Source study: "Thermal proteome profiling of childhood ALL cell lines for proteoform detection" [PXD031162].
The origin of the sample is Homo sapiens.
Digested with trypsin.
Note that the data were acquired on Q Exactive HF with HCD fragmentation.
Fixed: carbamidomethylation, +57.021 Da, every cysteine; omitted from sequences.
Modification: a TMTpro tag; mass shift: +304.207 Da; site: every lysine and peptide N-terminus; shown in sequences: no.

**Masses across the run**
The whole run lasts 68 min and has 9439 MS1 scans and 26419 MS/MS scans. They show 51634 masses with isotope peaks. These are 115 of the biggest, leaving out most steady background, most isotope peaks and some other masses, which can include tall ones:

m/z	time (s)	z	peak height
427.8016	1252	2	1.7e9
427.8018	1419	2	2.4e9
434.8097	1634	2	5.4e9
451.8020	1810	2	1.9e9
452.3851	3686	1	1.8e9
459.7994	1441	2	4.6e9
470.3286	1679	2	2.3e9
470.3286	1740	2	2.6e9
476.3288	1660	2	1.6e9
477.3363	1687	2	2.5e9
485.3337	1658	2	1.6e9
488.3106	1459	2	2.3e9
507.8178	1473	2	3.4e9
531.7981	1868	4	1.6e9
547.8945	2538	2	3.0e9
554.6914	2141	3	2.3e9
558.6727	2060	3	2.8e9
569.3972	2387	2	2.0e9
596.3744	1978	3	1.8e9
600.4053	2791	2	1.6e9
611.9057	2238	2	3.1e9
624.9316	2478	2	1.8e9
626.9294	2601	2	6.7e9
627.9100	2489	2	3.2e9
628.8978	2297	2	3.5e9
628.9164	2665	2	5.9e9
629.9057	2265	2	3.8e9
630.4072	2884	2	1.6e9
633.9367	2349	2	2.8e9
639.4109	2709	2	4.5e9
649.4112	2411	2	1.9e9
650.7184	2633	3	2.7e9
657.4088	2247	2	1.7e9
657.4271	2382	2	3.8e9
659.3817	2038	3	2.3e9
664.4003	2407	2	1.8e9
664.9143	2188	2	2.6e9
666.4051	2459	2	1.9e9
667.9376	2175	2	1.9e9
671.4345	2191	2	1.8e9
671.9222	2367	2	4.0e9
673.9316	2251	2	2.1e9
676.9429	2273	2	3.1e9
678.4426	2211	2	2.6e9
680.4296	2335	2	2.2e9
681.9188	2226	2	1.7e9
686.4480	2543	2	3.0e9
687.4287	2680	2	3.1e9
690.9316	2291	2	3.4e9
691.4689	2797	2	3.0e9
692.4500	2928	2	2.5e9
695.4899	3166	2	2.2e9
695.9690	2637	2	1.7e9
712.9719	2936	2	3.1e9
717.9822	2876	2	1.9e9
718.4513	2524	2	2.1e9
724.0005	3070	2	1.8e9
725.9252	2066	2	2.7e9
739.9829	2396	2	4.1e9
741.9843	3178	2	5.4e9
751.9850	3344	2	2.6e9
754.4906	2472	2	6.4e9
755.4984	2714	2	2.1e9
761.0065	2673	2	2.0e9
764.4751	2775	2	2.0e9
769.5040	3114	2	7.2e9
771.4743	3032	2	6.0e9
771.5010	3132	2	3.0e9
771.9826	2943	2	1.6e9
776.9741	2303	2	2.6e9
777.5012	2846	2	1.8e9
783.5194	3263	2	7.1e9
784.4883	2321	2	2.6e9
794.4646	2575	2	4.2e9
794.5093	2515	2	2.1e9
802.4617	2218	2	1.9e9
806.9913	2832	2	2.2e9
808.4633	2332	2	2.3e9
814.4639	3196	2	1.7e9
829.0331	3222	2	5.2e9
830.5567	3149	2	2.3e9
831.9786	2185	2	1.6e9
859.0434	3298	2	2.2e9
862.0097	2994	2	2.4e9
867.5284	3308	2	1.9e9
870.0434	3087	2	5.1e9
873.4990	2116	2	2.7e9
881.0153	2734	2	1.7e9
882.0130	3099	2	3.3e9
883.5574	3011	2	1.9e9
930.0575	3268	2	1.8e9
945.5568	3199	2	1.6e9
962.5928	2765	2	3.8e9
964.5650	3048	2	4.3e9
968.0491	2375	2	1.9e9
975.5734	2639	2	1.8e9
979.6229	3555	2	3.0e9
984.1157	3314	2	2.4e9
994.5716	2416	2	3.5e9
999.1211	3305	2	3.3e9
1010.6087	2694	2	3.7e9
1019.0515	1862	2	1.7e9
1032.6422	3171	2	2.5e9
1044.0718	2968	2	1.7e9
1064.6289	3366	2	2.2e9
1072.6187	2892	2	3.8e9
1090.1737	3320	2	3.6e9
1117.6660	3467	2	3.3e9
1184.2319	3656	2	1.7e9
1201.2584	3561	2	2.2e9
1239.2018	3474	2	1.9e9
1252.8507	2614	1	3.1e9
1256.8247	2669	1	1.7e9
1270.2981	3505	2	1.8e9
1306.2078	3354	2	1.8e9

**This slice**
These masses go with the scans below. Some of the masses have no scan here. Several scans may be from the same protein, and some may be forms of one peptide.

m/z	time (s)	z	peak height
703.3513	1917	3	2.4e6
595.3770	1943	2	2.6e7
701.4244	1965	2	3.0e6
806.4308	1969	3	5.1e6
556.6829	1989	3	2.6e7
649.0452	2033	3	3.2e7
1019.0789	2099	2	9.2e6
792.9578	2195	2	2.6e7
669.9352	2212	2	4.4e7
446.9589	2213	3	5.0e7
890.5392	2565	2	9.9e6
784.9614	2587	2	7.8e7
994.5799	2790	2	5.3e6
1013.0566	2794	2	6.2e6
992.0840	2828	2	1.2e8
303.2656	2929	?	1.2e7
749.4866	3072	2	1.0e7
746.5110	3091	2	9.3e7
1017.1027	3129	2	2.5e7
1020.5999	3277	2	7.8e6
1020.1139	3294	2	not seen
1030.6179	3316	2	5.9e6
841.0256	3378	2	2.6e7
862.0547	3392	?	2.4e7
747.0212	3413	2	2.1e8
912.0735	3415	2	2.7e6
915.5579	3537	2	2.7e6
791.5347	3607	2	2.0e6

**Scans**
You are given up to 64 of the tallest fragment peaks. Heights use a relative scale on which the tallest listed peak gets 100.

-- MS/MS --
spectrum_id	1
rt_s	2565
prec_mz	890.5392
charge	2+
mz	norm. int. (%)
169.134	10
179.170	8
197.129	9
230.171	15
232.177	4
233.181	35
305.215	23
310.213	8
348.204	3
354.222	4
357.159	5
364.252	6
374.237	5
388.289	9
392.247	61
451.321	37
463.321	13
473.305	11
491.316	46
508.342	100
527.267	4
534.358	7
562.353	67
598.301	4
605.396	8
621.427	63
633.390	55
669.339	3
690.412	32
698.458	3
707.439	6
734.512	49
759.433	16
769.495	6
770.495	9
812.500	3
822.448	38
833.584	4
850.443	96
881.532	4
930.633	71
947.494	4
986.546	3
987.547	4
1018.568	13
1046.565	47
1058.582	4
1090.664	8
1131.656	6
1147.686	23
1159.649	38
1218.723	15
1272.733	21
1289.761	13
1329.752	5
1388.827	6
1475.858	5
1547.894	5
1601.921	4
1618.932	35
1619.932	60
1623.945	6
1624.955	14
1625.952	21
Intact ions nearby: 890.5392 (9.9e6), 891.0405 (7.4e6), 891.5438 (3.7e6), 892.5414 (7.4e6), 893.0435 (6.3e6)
Assignment: SVAAGCPVLLGK (secure)
From: Cell death regulator Aven (AVEN, Q9NQS1)
Annotated peaks:
int(PV-CO): 169.134
int(PV): 197.129
cleaved tag: 305.215
int(PVL): 310.213
int(CPV): 357.159
a1: 364.252
b1: 392.247
y1: 451.321
a2: 463.321
b2-H2O: 473.305
b2: 491.316
y2: 508.342
a3: 534.358
b3: 562.353
a4: 605.396
y3: 621.427
b4: 633.390
b5: 690.412
y4: 734.512
a6: 822.448
y5: 833.584
b6: 850.443
parent-H2O++: 881.532
y6: 930.633
b7: 947.494
a8: 1018.568
b8: 1046.565
y7: 1090.664
a9: 1131.656
y8: 1147.686
b9: 1159.649
y9: 1218.723
b10: 1272.733
y10: 1289.761
b11: 1329.752
y11: 1388.827

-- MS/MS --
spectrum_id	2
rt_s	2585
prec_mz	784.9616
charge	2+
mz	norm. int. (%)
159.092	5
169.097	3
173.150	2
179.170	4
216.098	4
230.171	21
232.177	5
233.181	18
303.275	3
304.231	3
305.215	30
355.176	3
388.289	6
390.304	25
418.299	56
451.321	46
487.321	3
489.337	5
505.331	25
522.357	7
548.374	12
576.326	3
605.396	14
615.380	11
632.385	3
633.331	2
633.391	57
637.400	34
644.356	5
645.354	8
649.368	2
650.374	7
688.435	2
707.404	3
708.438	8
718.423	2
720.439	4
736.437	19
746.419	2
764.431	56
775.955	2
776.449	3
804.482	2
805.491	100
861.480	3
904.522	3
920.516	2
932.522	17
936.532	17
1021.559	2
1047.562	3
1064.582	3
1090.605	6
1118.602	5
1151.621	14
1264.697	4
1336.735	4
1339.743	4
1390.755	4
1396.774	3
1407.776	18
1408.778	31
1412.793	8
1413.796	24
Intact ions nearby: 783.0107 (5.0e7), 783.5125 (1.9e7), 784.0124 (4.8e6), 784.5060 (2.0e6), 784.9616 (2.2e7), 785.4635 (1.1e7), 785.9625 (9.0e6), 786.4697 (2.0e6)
Assignment: LSQMPAWK (secure)
From: Phostensin (PPP1R18, Q6NYC8)
Annotated peaks:
imm. W: 159.092
int(PA): 169.097
int(SQ): 216.098
cleaved tag: 305.215
int(PAW): 355.176
a1: 390.304
b1: 418.299
y1: 451.321
b2-H2O: 487.321
b2: 505.331
a3: 605.396
b3-H2O: 615.380
b3: 633.391
y2: 637.400
y3: 708.438
a4: 736.437
b4-H2O: 746.419
b4: 764.431
parent-H2O++: 775.955
parent-NH3++: 776.449
y4: 805.491
b5: 861.480
a6: 904.522
b6: 932.522
y5: 936.532
y6-NH3: 1047.562
y6: 1064.582
a7: 1090.605
b7: 1118.602
y7: 1151.621

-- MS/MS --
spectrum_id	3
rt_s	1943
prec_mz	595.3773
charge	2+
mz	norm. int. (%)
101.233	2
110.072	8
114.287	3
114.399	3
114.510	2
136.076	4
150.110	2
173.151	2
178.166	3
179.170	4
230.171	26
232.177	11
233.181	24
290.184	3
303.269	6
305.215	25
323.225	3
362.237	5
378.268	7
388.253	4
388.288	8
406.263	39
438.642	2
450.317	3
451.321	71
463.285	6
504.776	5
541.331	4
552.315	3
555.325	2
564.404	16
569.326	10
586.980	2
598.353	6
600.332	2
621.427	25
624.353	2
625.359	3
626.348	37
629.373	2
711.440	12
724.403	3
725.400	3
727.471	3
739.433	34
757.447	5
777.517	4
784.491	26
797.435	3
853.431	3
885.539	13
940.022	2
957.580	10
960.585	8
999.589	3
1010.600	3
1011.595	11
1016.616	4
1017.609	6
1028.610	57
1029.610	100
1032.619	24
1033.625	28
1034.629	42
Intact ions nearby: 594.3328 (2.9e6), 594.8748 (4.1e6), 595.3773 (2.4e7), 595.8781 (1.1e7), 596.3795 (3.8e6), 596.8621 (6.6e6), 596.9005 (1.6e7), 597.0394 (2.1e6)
Assignment: no confident match

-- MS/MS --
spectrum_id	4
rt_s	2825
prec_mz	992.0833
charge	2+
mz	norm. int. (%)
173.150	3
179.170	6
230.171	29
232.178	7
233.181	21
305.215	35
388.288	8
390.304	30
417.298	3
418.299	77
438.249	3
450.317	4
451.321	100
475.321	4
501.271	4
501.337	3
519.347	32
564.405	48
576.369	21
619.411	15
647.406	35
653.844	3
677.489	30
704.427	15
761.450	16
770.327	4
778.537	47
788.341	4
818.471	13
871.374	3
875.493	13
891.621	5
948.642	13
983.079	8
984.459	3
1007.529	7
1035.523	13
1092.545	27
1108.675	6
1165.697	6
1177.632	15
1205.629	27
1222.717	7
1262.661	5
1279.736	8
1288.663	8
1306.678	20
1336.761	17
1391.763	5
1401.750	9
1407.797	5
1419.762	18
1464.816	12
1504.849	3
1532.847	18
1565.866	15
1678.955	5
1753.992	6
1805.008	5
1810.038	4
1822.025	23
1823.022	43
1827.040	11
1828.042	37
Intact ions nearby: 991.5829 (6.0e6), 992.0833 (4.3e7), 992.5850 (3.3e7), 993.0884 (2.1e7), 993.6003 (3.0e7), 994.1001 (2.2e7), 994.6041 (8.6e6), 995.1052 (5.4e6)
Assignment: LTGAGGGGCGITLLK (secure)
From: Mevalonate kinase (MVK, Q03426)
Annotated peaks:
cleaved tag: 305.215
a1: 390.304
b1: 418.299
y1: 451.321
b2-H2O: 501.337
b2: 519.347
y2: 564.405
b3: 576.369
a4: 619.411
b4: 647.406
y3: 677.489
b5: 704.427
b6: 761.450
y4: 778.537
b7: 818.471
b8: 875.493
y5: 891.621
y6: 948.642
parent-H2O++: 983.079
a9: 1007.529
b9: 1035.523
b10: 1092.545
y7: 1108.675
y8: 1165.697
a11: 1177.632
b11: 1205.629
y9: 1222.717
y10: 1279.736
b12-H2O: 1288.663
b12: 1306.678
y11: 1336.761
a13: 1391.763
b13-H2O: 1401.750
y12: 1407.797
b13: 1419.762
y13: 1464.816
a14: 1504.849
b14: 1532.847
y14: 1565.866

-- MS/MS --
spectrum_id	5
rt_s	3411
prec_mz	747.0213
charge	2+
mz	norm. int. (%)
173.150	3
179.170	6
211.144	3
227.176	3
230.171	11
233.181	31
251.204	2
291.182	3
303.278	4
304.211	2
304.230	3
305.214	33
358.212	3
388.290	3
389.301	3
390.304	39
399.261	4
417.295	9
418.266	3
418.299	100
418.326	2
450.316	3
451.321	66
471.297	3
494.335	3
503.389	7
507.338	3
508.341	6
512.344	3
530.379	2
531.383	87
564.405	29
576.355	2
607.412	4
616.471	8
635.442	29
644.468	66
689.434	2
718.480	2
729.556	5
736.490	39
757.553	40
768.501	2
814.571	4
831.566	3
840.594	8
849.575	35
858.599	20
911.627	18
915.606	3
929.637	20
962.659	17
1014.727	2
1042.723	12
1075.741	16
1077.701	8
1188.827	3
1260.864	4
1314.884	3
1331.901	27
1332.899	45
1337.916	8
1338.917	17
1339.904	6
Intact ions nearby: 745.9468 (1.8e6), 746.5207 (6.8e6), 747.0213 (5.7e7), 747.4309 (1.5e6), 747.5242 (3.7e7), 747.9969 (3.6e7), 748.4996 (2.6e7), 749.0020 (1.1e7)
Assignment: LLILTAIK (secure)
From: Clathrin heavy chain 1 (CLTC, Q00610) (or a close relative)
Annotated peaks:
int(LI): 227.176
cleaved tag: 305.214
a1: 390.304
int(ILTA): 399.261
b1: 418.299
y1: 451.321
a2: 503.389
b2: 531.383
y2: 564.405
a3: 616.471
y3: 635.442
b3: 644.468
y4-H2O: 718.480
a4: 729.556
y4: 736.490
b4: 757.553
y5-H2O: 831.566
b5-H2O: 840.594
y5: 849.575
b5: 858.599
b6-H2O: 911.627
b6: 929.637
y6: 962.659
a7: 1014.727
b7: 1042.723
y7: 1075.741

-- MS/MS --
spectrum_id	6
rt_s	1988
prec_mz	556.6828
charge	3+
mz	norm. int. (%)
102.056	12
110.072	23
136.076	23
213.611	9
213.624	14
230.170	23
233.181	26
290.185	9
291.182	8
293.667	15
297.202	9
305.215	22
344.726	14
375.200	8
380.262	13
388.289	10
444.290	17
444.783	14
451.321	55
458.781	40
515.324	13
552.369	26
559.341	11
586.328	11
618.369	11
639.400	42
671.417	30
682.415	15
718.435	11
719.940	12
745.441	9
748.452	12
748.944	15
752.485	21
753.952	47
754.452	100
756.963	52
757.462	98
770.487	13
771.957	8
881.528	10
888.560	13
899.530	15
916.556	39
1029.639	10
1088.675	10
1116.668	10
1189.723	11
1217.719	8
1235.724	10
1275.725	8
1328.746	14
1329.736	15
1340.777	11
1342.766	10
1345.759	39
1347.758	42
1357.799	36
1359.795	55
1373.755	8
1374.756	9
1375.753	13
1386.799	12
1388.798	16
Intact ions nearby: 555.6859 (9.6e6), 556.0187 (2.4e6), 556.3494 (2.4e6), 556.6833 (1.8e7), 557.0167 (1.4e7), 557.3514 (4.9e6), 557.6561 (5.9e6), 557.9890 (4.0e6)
Assignment: RINVELSTK (secure)
From: RNA-binding protein 14 (RBM14, Q96PK6)
Annotated peaks:
imm. E: 102.056
cleaved tag: 305.215
b3++: 344.726
y1: 451.321
b5++: 458.781
b6++: 515.324
y2: 552.369
y3: 639.400
b3-NH3: 671.417
y4: 752.485
b4-NH3: 770.487
y5: 881.528
a5: 888.560
b5-NH3: 899.530
b5: 916.556
b6: 1029.639
a7: 1088.675
b7: 1116.668
y8-H2O: 1189.723
b8: 1217.719

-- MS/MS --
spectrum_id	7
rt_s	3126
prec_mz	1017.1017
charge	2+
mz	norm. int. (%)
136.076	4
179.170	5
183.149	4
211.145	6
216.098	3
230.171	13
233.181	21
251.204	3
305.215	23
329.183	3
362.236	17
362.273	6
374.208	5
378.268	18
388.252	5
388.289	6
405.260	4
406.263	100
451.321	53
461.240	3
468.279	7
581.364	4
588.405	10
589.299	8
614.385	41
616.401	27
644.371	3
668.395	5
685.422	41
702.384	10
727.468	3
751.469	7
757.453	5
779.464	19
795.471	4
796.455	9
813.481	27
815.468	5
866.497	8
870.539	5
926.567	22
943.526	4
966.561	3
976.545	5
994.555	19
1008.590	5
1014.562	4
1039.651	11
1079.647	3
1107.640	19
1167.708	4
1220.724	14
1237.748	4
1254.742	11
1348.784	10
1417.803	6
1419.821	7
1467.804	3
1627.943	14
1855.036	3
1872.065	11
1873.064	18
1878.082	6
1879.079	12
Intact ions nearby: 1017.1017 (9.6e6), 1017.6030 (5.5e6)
Assignment: TPLYSQLLQAYK (secure)
From: Mediator of RNA polymerase II transcription subunit 27 (MED27, Q6P2C8)
Annotated peaks:
imm. Y: 136.076
int(PL-CO): 183.149
int(PL): 211.145
int(SQ): 216.098
cleaved tag: 305.215
int(SQL): 329.183
int(PLY): 374.208
a1: 378.268
b1: 406.263
y1: 451.321
int(PLYS): 461.240
a3: 588.405
int(PLYSQ): 589.299
y2: 614.385
b3: 616.401
y3-NH3: 668.395
y3: 685.422
int(PLYSQL): 702.384
a4: 751.469
b4: 779.464
y4-H2O: 795.471
y4-NH3: 796.455
y4: 813.481
b5: 866.497
y5: 926.567
a6: 966.561
b6-H2O: 976.545
b6: 994.555
parent-NH3++: 1008.590
y6: 1039.651
a7: 1079.647
b7: 1107.640
y7: 1167.708
b8: 1220.724
y8: 1254.742
b9: 1348.784
y9: 1417.803
b10: 1419.821
y11: 1627.943

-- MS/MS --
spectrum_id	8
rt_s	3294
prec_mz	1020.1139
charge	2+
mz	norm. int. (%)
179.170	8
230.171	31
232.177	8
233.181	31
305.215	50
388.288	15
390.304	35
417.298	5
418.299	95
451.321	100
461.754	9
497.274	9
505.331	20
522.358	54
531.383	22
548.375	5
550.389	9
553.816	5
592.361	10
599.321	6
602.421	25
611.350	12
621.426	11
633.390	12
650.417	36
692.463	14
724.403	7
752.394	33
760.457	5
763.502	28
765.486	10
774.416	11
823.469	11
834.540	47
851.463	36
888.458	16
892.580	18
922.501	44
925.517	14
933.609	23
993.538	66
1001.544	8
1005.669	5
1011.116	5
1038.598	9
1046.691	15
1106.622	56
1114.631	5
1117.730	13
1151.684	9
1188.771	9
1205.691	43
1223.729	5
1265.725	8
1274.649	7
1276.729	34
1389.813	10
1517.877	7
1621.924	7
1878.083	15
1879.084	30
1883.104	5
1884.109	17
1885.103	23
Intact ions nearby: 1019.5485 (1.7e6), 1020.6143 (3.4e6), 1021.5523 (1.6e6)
Assignment: LSSCVAALVALQAK (secure)
From: Zinc finger protein 592 (ZNF592, Q92610)
Annotated peaks:
cleaved tag: 305.215
a1: 390.304
b1: 418.299
y1: 451.321
b2: 505.331
y2: 522.358
b3: 592.361
y3-NH3: 633.390
y3: 650.417
a4: 724.403
b4: 752.394
y4: 763.502
a5: 823.469
y5: 834.540
b5: 851.463
b6: 922.501
y6: 933.609
b7: 993.538
parent-H2O++: 1011.116
y7: 1046.691
b8: 1106.622
y8: 1117.730
y9: 1188.771
b9: 1205.691
b10: 1276.729
b11: 1389.813
b12: 1517.877
y13: 1621.924
Likely interfering peptide: LLAYCLLNYCK (2+), giving b2 531.383, b3 602.421, y2 611.350, b4 765.486, y3 774.416, y4 888.458, b5 925.517, y5 1001.544, b6 1038.598, y6 1114.631, b7 1151.684, b8 1265.725

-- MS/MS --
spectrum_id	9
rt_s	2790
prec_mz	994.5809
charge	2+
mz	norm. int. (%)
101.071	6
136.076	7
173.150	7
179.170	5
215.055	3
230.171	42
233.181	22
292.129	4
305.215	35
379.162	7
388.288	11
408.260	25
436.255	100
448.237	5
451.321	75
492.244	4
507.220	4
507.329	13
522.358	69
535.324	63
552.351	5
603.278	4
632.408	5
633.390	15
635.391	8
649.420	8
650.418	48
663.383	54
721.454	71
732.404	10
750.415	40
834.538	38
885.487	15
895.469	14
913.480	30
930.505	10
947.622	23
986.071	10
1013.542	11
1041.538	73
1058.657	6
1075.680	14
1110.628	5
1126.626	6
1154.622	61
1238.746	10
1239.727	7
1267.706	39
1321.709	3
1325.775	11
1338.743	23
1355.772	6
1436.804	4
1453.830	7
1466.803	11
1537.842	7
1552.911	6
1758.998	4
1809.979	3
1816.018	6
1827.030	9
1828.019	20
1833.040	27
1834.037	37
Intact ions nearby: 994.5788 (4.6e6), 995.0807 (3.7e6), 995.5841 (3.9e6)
Assignment: MVQSYQLLAQAK (secure)
From: Protein furry homolog-like (FRYL, O94915)
Annotated peaks:
imm. Q: 101.071
imm. Y: 136.076
int(YQ): 292.129
cleaved tag: 305.215
int(QSY): 379.162
a1: 408.260
b1: 436.255
y1: 451.321
int(SYQL): 492.244
int(QSYQ): 507.220
a2: 507.329
y2: 522.358
b2: 535.324
y3-H2O: 632.408
y3-NH3: 633.390
a3: 635.391
y3: 650.418
b3: 663.383
y4: 721.454
b4-H2O: 732.404
b4: 750.415
y5: 834.538
a5: 885.487
b5-H2O: 895.469
b5: 913.480
y6: 947.622
parent-NH3++: 986.071
a6: 1013.542
b6: 1041.538
y7-NH3: 1058.657
y7: 1075.680
a7: 1126.626
b7: 1154.622
y8: 1238.746
b8: 1267.706
b9-NH3: 1321.709
y9: 1325.775
b9: 1338.743
y10-NH3: 1436.804
y10: 1453.830
b10: 1466.803
b11: 1537.842
y11: 1552.911

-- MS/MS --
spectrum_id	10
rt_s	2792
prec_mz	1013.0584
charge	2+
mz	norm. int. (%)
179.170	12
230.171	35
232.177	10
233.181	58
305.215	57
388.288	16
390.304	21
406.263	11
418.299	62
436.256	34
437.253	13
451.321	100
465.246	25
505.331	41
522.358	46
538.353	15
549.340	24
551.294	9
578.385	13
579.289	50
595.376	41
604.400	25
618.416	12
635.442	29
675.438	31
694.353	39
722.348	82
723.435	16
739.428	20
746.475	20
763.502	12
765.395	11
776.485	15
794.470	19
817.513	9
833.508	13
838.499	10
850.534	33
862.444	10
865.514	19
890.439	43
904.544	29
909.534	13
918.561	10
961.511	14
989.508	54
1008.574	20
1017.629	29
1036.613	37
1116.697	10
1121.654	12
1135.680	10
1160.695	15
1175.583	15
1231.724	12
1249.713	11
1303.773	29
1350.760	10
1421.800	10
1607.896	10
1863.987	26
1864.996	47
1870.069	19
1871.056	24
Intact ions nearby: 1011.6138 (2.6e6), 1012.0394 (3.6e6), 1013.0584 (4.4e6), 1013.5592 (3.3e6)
Assignment: CNE[+14.0157]PAVWSQLAK (probable)
From: Clathrin heavy chain 1 (CLTC, Q00610)
Annotated peaks:
cleaved tag: 305.215
a1: 437.253
y1: 451.321
b1: 465.246
y2-NH3: 505.331
y2: 522.358
a2: 551.294
b2: 579.289
y3-NH3: 618.416
y3: 635.442
a3: 694.353
b3: 722.348
y4-NH3: 746.475
y4: 763.502
y5-NH3: 833.508
y5: 850.534
a5: 862.444
b5: 890.439
a6: 961.511
b6: 989.508
y6: 1036.613
y7: 1135.680
b7: 1175.583
y9: 1303.773

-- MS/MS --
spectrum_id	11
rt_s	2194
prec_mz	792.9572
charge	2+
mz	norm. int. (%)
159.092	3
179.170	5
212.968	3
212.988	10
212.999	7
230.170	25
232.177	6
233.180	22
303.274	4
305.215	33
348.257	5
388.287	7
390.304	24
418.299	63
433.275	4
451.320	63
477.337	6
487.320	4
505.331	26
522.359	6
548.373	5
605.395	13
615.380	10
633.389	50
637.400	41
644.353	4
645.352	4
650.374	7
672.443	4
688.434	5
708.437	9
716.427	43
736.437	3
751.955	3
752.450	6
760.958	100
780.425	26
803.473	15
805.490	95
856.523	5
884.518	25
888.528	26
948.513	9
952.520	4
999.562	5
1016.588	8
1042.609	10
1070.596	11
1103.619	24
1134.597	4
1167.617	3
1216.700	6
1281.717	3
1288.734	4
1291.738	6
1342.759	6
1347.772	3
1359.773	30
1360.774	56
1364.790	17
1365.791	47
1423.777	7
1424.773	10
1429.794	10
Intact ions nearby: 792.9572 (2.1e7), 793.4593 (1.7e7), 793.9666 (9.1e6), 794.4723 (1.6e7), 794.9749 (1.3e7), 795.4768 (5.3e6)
Relative to scan 2, this peptide measures about 15.99 Da heavier. Shared peaks include that scan's b1, b2, b3, y1, y2, y3 and y4. Moved by the same mass: that scan's b4 to 780.425, b6 to 948.513, b7 to 1134.597, y5 to 952.520, y7 to 1167.617.
Assignment: LSQM[+15.9949]PAWK (secure)
From: Phostensin (PPP1R18, Q6NYC8)
Annotated peaks:
imm. W: 159.092
cleaved tag: 305.215
a1: 390.304
b1: 418.299
y1: 451.320
a2: 477.337
b2-H2O: 487.320
b2: 505.331
a3: 605.395
b3-H2O: 615.380
b3: 633.389
y2: 637.400
y3: 708.437
b4-CH4SO: 716.427
parent-CH4SO++: 760.958
b4: 780.425
y4: 805.490
b6-CH4SO: 884.518
y5-CH4SO: 888.528
b6: 948.513
y5: 952.520
y6-CH4SO: 1016.588
b7-CH4SO: 1070.596
y7-CH4SO: 1103.619
b7: 1134.597
y7: 1167.617

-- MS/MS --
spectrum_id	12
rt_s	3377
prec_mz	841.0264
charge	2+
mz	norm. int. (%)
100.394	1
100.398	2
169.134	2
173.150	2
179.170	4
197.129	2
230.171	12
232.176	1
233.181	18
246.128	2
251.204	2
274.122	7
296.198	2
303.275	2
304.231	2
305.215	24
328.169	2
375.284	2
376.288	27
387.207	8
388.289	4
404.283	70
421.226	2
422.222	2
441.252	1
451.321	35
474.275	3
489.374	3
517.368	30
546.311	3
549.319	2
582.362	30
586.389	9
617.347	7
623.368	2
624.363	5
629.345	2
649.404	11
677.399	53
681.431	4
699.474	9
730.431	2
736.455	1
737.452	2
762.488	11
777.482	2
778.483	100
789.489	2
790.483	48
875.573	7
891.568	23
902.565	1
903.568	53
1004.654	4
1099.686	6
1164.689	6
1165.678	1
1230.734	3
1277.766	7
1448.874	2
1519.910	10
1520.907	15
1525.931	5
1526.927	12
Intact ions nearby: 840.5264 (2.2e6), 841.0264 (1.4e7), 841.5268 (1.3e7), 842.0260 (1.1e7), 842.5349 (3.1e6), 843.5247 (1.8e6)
Assignment: VLCILPVMK (secure)
From: 52 kDa repressor of the inhibitor of the protein kinase (THAP12, O43422)
Annotated peaks:
int(PV-CO): 169.134
int(PV): 197.129
int(LC-CO): 246.128
int(LC): 274.122
cleaved tag: 305.215
int(PVM): 328.169
a1: 376.288
int(LCI): 387.207
b1: 404.283
int(LPVM): 441.252
y1: 451.321
a2: 489.374
b2: 517.368
y2: 582.362
a3: 649.404
b3: 677.399
y3: 681.431
a4: 762.488
y4: 778.483
b4: 790.483
a5: 875.573
y5: 891.568
b5: 903.568
y6: 1004.654
b7: 1099.686
y7: 1164.689
b8: 1230.734
y8: 1277.766

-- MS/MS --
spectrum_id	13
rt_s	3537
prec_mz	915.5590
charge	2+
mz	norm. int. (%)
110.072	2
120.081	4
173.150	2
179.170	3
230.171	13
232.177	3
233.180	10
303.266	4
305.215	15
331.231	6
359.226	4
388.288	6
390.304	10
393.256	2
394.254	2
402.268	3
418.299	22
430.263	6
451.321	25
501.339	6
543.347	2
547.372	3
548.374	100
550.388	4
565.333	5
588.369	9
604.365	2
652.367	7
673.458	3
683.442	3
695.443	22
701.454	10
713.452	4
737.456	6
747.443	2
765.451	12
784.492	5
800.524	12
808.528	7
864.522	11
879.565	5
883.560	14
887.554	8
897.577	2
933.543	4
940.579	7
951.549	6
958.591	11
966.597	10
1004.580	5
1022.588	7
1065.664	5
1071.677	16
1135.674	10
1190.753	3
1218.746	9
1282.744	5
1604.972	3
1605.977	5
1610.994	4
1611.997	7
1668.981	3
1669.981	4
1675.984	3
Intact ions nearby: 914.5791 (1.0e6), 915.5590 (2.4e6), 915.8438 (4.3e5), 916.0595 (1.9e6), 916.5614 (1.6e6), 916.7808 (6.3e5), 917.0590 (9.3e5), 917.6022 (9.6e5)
Assignment: LM[+15.9949]SIVSALFPK (secure)
From: Protein furry homolog-like (FRYL, O94915)
Annotated peaks:
imm. F: 120.081
cleaved tag: 305.215
a1: 390.304
b1: 418.299
y1: 451.321
b2-CH4SO: 501.339
y2: 548.374
b2: 565.333
b3-CH4SO: 588.369
b3: 652.367
y3: 695.443
b4-CH4SO: 701.454
a4: 737.456
b4-H2O: 747.443
b4: 765.451
b5-CH4SO: 800.524
y4: 808.528
b5: 864.522
y5: 879.565
parent-CH4SO++: 883.560
b6-CH4SO: 887.554
b6-H2O: 933.543
b6: 951.549
b7-CH4SO: 958.591
y6: 966.597
b7-H2O: 1004.580
b7: 1022.588
y7: 1065.664
b8-CH4SO: 1071.677
b8: 1135.674
b9-CH4SO: 1218.746
b9: 1282.744

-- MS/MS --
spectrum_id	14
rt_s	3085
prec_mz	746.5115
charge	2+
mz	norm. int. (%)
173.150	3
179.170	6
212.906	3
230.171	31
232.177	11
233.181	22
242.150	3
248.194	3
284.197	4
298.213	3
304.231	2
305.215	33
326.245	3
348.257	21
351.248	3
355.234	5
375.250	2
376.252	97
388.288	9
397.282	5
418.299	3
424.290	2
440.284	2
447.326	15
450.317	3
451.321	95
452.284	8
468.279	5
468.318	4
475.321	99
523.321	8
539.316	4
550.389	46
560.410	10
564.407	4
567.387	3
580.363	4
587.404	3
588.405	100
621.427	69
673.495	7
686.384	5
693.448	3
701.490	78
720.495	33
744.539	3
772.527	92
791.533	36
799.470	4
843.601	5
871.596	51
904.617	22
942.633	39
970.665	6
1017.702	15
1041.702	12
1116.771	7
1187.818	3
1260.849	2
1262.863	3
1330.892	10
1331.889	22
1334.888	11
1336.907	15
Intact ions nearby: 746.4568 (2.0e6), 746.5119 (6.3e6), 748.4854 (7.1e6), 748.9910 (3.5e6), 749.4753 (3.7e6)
Assignment: AVLLAVAVK (secure)
From: Proteasome assembly chaperone 3 (PSMG3, Q9BT73)
Annotated peaks:
int(AVA): 242.150
int(LAV): 284.197
int(LLA): 298.213
cleaved tag: 305.215
int(VLL): 326.245
a1: 348.257
int(LAVA): 355.234
b1: 376.252
int(VLLA): 397.282
a2: 447.326
y1: 451.321
b2: 475.321
y2: 550.389
a3: 560.410
b3: 588.405
y3: 621.427
a4: 673.495
b4: 701.490
y4: 720.495
b5: 772.527
y5: 791.533
a6: 843.601
b6: 871.596
y6: 904.617
b7: 942.633
y7: 1017.702
b8: 1041.702
y8: 1116.771

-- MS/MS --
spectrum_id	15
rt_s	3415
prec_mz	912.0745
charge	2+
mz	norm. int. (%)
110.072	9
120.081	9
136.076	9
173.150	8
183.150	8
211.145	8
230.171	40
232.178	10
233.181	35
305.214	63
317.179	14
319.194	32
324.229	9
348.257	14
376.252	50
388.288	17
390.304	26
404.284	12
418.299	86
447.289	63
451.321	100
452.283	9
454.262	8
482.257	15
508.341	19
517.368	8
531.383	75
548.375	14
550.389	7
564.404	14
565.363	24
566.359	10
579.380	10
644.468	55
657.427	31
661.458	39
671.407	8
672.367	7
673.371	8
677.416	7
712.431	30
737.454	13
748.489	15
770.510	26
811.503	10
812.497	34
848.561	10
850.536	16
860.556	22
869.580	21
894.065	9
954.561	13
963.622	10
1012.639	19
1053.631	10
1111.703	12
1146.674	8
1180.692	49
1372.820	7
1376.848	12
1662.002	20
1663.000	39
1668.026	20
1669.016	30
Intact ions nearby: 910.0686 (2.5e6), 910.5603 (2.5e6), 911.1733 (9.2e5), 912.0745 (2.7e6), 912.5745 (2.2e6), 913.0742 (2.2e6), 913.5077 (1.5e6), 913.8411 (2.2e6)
Assignment: AAPLIVE[+14.0157]VFNK (probable)
From: Zinc finger protein 592 (ZNF592, Q92610)
Annotated peaks:
imm. F: 120.081
cleaved tag: 305.214
int(PLI): 324.229
a1: 348.257
b1: 376.252
b2: 447.289
y1: 451.321
y2: 565.363
int(PLIVE[+14.0157]): 566.359
b4: 657.427
y3: 712.431
b5: 770.510
y4: 811.503
b6: 869.580
y5: 954.561
b7: 1012.639
y6: 1053.631
b8: 1111.703
b10: 1372.820
y9: 1376.848

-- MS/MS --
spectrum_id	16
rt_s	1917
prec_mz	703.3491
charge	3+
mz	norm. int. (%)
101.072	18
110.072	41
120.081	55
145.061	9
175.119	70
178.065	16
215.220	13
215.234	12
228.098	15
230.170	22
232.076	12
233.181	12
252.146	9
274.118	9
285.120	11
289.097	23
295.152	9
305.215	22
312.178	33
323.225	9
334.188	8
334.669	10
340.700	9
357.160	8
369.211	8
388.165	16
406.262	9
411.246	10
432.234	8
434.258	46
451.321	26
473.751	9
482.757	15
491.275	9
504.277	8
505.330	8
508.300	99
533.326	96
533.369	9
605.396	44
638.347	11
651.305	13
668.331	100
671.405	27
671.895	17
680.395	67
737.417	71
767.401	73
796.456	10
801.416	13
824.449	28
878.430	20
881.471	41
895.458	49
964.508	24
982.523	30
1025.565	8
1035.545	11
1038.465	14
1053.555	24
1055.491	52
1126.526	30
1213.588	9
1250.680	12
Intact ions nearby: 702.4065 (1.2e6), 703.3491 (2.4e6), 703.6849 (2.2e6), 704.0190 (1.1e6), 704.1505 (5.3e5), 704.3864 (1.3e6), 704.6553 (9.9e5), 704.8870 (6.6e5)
Assignment: EVFGSGTACQVCPVHR (secure)
From: Branched-chain-amino-acid aminotransferase, mitochondrial (BCAT2, O15382)
Annotated peaks:
imm. Q: 101.072
imm. H: 110.072
imm. F: 120.081
int(GS): 145.061
y1: 175.119
int(AC): 232.076
int(CQ): 289.097
y2-NH3: 295.152
cleaved tag: 305.215
y2: 312.178
int(PVH): 334.188
y5++: 334.669
int(VCP): 357.160
int(CQV): 388.165
a1: 406.262
y3: 411.246
b1: 434.258
y4-NH3: 491.275
a2: 505.330
y4: 508.300
b2: 533.326
y5-NH3: 651.305
y5: 668.331
b3: 680.395
b4: 737.417
y6: 767.401
a5: 796.456
b5: 824.449
y7-NH3: 878.430
b6: 881.471
y7: 895.458
b7-H2O: 964.508
b7: 982.523
a8: 1025.565
b8-H2O: 1035.545
y8-NH3: 1038.465
b8: 1053.555
y8: 1055.491
y9: 1126.526
b9: 1213.588

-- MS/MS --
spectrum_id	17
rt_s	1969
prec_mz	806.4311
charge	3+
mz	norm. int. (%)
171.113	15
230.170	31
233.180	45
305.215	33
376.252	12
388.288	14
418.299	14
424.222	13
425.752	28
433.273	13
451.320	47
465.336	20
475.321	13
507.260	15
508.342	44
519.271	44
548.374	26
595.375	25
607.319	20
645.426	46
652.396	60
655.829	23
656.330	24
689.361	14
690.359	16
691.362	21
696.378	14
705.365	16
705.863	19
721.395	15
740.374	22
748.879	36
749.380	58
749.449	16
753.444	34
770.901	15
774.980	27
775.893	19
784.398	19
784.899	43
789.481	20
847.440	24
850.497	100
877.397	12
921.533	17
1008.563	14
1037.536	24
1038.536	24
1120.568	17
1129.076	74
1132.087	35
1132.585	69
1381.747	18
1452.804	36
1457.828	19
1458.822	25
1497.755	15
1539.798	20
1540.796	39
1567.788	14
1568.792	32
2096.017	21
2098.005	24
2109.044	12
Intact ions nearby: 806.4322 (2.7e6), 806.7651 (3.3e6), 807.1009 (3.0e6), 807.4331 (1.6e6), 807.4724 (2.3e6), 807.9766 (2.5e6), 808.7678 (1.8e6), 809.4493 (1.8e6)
Assignment: GGYRPSDLCVSAPTGSGK (secure)
From: ATP-dependent RNA helicase DDX51 (DDX51, Q8N8A6)
Annotated peaks:
cleaved tag: 305.215
y6++: 425.752
y1: 451.320
y2: 508.342
b7++: 519.271
y3: 595.375
y4: 652.396
b9++: 655.829
b9++ isotope: 656.330
b10++: 705.365
b10++ isotope: 705.863
b4-NH3: 721.395
b11++: 748.879
b11++ isotope: 749.380
y5: 753.444
b12++: 784.398
y6: 850.497
y7: 921.533
y8: 1008.563
b7: 1037.536
b7 isotope: 1038.536
a12: 1539.798
b12: 1567.788

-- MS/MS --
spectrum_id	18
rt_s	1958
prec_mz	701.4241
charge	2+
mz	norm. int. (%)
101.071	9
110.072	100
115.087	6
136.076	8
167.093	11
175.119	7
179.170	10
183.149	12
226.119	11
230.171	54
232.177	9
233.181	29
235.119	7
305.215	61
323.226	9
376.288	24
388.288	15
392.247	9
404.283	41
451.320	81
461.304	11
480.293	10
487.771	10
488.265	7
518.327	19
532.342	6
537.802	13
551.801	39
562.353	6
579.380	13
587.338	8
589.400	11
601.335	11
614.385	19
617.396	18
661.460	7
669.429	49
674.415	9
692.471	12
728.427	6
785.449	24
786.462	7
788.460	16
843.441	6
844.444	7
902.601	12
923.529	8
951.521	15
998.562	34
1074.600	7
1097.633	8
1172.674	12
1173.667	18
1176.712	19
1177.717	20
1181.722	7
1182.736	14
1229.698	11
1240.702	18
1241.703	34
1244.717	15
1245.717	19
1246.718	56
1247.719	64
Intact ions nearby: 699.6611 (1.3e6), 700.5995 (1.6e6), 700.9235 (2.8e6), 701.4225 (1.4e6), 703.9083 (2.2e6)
Assignment: VGGVGNYK (secure)
From: Branched-chain-amino-acid aminotransferase, mitochondrial (BCAT2, O15382)
Annotated peaks:
imm. Y: 136.076
cleaved tag: 305.215
a1: 376.288
b1: 404.283
y1: 451.320
b2: 461.304
b3: 518.327
a4: 589.400
y2: 614.385
b4: 617.396
b5: 674.415
y3: 728.427
y4: 785.449
b6: 788.460
a7: 923.529
b7: 951.521
y7: 998.562

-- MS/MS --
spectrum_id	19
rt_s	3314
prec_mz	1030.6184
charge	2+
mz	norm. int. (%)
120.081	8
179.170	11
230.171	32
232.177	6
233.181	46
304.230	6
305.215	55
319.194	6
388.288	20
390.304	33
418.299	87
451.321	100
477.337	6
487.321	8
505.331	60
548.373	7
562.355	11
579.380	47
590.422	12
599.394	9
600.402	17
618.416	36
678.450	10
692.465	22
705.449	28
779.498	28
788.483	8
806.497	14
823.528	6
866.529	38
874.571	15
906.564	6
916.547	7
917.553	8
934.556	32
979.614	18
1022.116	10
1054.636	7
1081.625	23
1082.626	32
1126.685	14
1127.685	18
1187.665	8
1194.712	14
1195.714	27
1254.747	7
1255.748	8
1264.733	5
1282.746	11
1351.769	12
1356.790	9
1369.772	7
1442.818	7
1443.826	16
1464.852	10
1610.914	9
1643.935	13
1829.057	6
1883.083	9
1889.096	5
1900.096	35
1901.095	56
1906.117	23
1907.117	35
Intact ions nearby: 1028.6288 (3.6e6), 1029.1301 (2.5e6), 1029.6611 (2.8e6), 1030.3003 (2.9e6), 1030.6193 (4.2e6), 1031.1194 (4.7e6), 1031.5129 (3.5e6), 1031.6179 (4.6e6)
Assignment: LSISTQFLSSLQK (secure)
From: WD repeat-containing protein 62 (WDR62, O43379)
Annotated peaks:
imm. F: 120.081
cleaved tag: 305.215
a1: 390.304
b1: 418.299
y1: 451.321
a2: 477.337
b2-H2O: 487.321
b2: 505.331
y2-NH3: 562.355
y2: 579.380
a3: 590.422
b3-H2O: 600.402
b3: 618.416
y3: 692.465
b4: 705.449
y4: 779.498
b5-H2O: 788.483
b5: 806.497
y5: 866.529
a6: 906.564
b6-H2O: 916.547
b6-H2O isotope: 917.553
b6: 934.556
y6: 979.614
parent-NH3++: 1022.116
b7: 1081.625
y7: 1126.685
y7 isotope: 1127.685
b8: 1194.712
y8: 1254.747
y8 isotope: 1255.748
y10: 1442.818

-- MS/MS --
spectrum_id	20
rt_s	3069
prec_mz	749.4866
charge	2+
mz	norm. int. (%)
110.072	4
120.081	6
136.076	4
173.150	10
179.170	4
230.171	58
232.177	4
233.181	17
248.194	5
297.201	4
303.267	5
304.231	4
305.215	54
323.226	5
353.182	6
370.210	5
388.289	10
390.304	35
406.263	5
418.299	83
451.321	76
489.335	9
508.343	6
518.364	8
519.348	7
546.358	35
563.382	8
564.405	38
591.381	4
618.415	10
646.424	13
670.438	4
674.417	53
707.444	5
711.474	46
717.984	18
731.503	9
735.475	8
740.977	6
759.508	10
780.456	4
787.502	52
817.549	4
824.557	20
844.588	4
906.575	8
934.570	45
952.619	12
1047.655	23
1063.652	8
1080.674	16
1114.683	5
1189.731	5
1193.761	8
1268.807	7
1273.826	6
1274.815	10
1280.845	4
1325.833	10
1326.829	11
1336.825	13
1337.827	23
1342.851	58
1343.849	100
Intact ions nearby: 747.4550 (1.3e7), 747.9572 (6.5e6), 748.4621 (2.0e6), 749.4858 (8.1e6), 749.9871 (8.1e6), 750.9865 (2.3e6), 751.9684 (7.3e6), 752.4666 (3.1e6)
Assignment: LQQLFLK (secure)
From: Protein furry homolog-like (FRYL, O94915) (or a close relative)
Annotated peaks:
imm. F: 120.081
cleaved tag: 305.215
int(QQL): 370.210
a1: 390.304
b1: 418.299
y1: 451.321
a2: 518.364
b2: 546.358
y2: 564.405
a3: 646.424
b3: 674.417
y3: 711.474
parent-NH3++: 740.977
a4: 759.508
b4: 787.502
y4: 824.557
a5: 906.575
b5: 934.570
y5: 952.619
b6: 1047.655
y6-NH3: 1063.652
y6: 1080.674

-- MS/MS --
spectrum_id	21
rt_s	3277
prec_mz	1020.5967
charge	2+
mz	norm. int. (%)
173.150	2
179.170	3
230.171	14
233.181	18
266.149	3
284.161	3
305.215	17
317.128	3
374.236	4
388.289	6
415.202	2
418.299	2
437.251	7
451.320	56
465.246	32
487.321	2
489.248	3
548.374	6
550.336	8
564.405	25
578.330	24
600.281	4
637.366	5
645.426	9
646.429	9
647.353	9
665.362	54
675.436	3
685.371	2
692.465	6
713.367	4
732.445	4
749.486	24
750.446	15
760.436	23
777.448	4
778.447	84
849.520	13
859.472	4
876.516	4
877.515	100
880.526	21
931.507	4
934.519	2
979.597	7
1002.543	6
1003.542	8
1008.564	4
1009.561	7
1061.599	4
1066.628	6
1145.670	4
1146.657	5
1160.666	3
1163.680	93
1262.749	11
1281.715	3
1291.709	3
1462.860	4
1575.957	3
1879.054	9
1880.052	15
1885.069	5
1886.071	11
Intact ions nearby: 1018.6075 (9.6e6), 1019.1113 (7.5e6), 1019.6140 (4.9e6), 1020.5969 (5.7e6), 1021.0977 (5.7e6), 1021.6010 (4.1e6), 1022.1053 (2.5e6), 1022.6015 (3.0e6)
Assignment: CLSLVPSVMGQLK (secure)
From: 52 kDa repressor of the inhibitor of the protein kinase (THAP12, O43422)
Annotated peaks:
int(VPS-H2O): 266.149
int(VPS): 284.161
cleaved tag: 305.215
int(MGQ): 317.128
int(PSVM): 415.202
a1: 437.251
y1: 451.320
b1: 465.246
a2: 550.336
y2: 564.405
b2: 578.330
int(PSVMGQ): 600.281
a3: 637.366
b3-H2O: 647.353
b3: 665.362
y3-NH3: 675.436
y3: 692.465
y4: 749.486
a4: 750.446
b4-H2O: 760.436
b4: 778.447
a5: 849.520
b5: 877.515
y5: 880.526
y6: 979.597
b7: 1061.599
y7: 1066.628
y8-H2O: 1145.670
y8-NH3: 1146.657
b8: 1160.666
y8: 1163.680
y9: 1262.749
b9: 1291.709
y11: 1462.860
y12: 1575.957

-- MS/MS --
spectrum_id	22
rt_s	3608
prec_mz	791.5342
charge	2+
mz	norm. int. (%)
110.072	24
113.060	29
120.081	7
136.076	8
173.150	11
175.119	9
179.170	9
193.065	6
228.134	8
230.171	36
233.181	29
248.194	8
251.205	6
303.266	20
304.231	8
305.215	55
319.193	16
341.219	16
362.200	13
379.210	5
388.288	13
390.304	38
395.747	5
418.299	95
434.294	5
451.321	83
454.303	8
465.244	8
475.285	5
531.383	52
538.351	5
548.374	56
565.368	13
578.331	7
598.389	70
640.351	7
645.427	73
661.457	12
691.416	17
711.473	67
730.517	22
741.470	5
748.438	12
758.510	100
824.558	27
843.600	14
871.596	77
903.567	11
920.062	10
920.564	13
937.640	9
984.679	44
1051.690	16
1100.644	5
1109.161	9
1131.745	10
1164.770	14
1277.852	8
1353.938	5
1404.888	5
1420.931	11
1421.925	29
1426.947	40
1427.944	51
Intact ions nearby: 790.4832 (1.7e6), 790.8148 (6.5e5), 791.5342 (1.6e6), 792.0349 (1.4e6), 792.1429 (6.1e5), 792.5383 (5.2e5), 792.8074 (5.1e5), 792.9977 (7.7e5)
Assignment: LLNLILFK (secure)
From: Protein furry homolog-like (FRYL, O94915)
Annotated peaks:
imm. F: 120.081
int(LN): 228.134
cleaved tag: 305.215
int(LNL): 341.219
a1: 390.304
b1: 418.299
y1-NH3: 434.294
y1: 451.321
int(LNLI): 454.303
b2: 531.383
y2: 598.389
b3: 645.427
y3: 711.473
a4: 730.517
b4: 758.510
y4: 824.558
a5: 843.600
b5: 871.596
y5: 937.640
b6: 984.679
y6: 1051.690
b7: 1131.745
y7: 1164.770

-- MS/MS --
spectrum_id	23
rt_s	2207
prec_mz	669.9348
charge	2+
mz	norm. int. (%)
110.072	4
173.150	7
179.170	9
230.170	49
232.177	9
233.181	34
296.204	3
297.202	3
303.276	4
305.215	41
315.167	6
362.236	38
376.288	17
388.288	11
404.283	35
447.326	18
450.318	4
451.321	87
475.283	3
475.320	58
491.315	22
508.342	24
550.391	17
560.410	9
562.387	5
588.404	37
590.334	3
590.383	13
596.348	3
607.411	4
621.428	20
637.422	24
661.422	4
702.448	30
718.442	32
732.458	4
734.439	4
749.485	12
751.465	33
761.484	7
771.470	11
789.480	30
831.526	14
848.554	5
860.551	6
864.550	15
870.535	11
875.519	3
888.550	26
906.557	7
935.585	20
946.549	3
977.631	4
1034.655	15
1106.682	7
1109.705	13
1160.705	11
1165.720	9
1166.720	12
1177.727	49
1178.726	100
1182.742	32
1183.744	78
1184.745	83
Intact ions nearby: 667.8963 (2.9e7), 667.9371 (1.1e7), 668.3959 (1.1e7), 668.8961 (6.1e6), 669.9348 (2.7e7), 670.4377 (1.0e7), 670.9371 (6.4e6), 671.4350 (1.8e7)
Assignment: VSVQLGK (secure)
From: Kinetochore-associated protein DSN1 homolog (DSN1, Q9H410)
Annotated peaks:
cleaved tag: 305.215
int(SVQ): 315.167
a1: 376.288
b1: 404.283
y1: 451.321
b2: 491.315
y2: 508.342
a3: 562.387
b3: 590.383
y3: 621.428
parent-NH3++: 661.422
b4: 718.442
y4-NH3: 732.458
y4: 749.485
b5: 831.526
y5: 848.554
a6: 860.551
b6-H2O: 870.535
b6: 888.550
y6: 935.585

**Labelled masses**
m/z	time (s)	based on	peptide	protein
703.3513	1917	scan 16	EVFGSGTACQVCPVHR	BCAT2
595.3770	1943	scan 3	unassigned	-
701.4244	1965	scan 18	VGGVGNYK	BCAT2
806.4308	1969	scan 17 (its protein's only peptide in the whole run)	GGYRPSDLCVSAPTGSGK	DDX51 (rests on one peptide)
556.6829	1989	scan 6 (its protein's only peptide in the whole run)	RINVELSTK	RBM14 (rests on one peptide)
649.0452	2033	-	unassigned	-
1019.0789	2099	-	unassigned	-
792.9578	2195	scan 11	LSQM[+15.9949]PAWK	PPP1R18
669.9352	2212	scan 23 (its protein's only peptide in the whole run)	VSVQLGK	DSN1 (rests on one peptide)
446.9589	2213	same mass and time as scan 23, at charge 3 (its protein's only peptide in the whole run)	VSVQLGK	DSN1 (rests on one peptide)
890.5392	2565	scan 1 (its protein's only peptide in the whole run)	SVAAGCPVLLGK	AVEN (rests on one peptide)
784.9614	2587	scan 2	LSQMPAWK	PPP1R18
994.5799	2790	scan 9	MVQSYQLLAQAK	FRYL
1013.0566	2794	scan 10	CNE[+14.0157]PAVWSQLAK	CLTC
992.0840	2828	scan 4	LTGAGGGGCGITLLK	MVK
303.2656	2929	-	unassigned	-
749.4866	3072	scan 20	LQQLFLK	FRYL (or a close relative)
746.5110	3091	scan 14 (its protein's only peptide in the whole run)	AVLLAVAVK	PSMG3 (rests on one peptide)
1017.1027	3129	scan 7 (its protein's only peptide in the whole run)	TPLYSQLLQAYK	MED27 (rests on one peptide)
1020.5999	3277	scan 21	CLSLVPSVMGQLK	THAP12
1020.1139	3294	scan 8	LSSCVAALVALQAK	ZNF592
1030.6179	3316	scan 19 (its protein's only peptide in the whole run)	LSISTQFLSSLQK	WDR62 (rests on one peptide)
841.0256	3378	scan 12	VLCILPVMK	THAP12
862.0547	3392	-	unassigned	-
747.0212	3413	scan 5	LLILTAIK	CLTC (or a close relative)
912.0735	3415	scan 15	AAPLIVE[+14.0157]VFNK	ZNF592
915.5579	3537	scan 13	LM[+15.9949]SIVSALFPK	FRYL
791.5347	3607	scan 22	LLNLILFK	FRYL

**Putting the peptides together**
- Scans 5 and 10: 2 peptides of Clathrin heavy chain 1 (CLTC, Q00610). These scans cover residues 1027-1034 and 1102-1113 of its 1675 residues. 1 of the peptides could also come from a close relative.
- Scans 8 and 15: 2 peptides of Zinc finger protein 592 (ZNF592, Q92610). These scans cover residues 281-294 and 547-557 of its 1267 residues.
- Scans 9, 13, 20 and 22: 4 peptides of Protein furry homolog-like (FRYL, O94915). These scans cover residues 382-392, 1208-1215, 2059-2065 and 2992-3003 of its 3013 residues. 1 of the peptides could also come from a close relative.
- Scans 12 and 21: 2 peptides of 52 kDa repressor of the inhibitor of the protein kinase (THAP12, O43422). These scans cover residues 604-616 and 683-691 of its 761 residues.
- Scans 16 and 18: 2 peptides of Branched-chain-amino-acid aminotransferase, mitochondrial (BCAT2, O15382). These scans cover residues 222-229 and 334-349 of its 392 residues.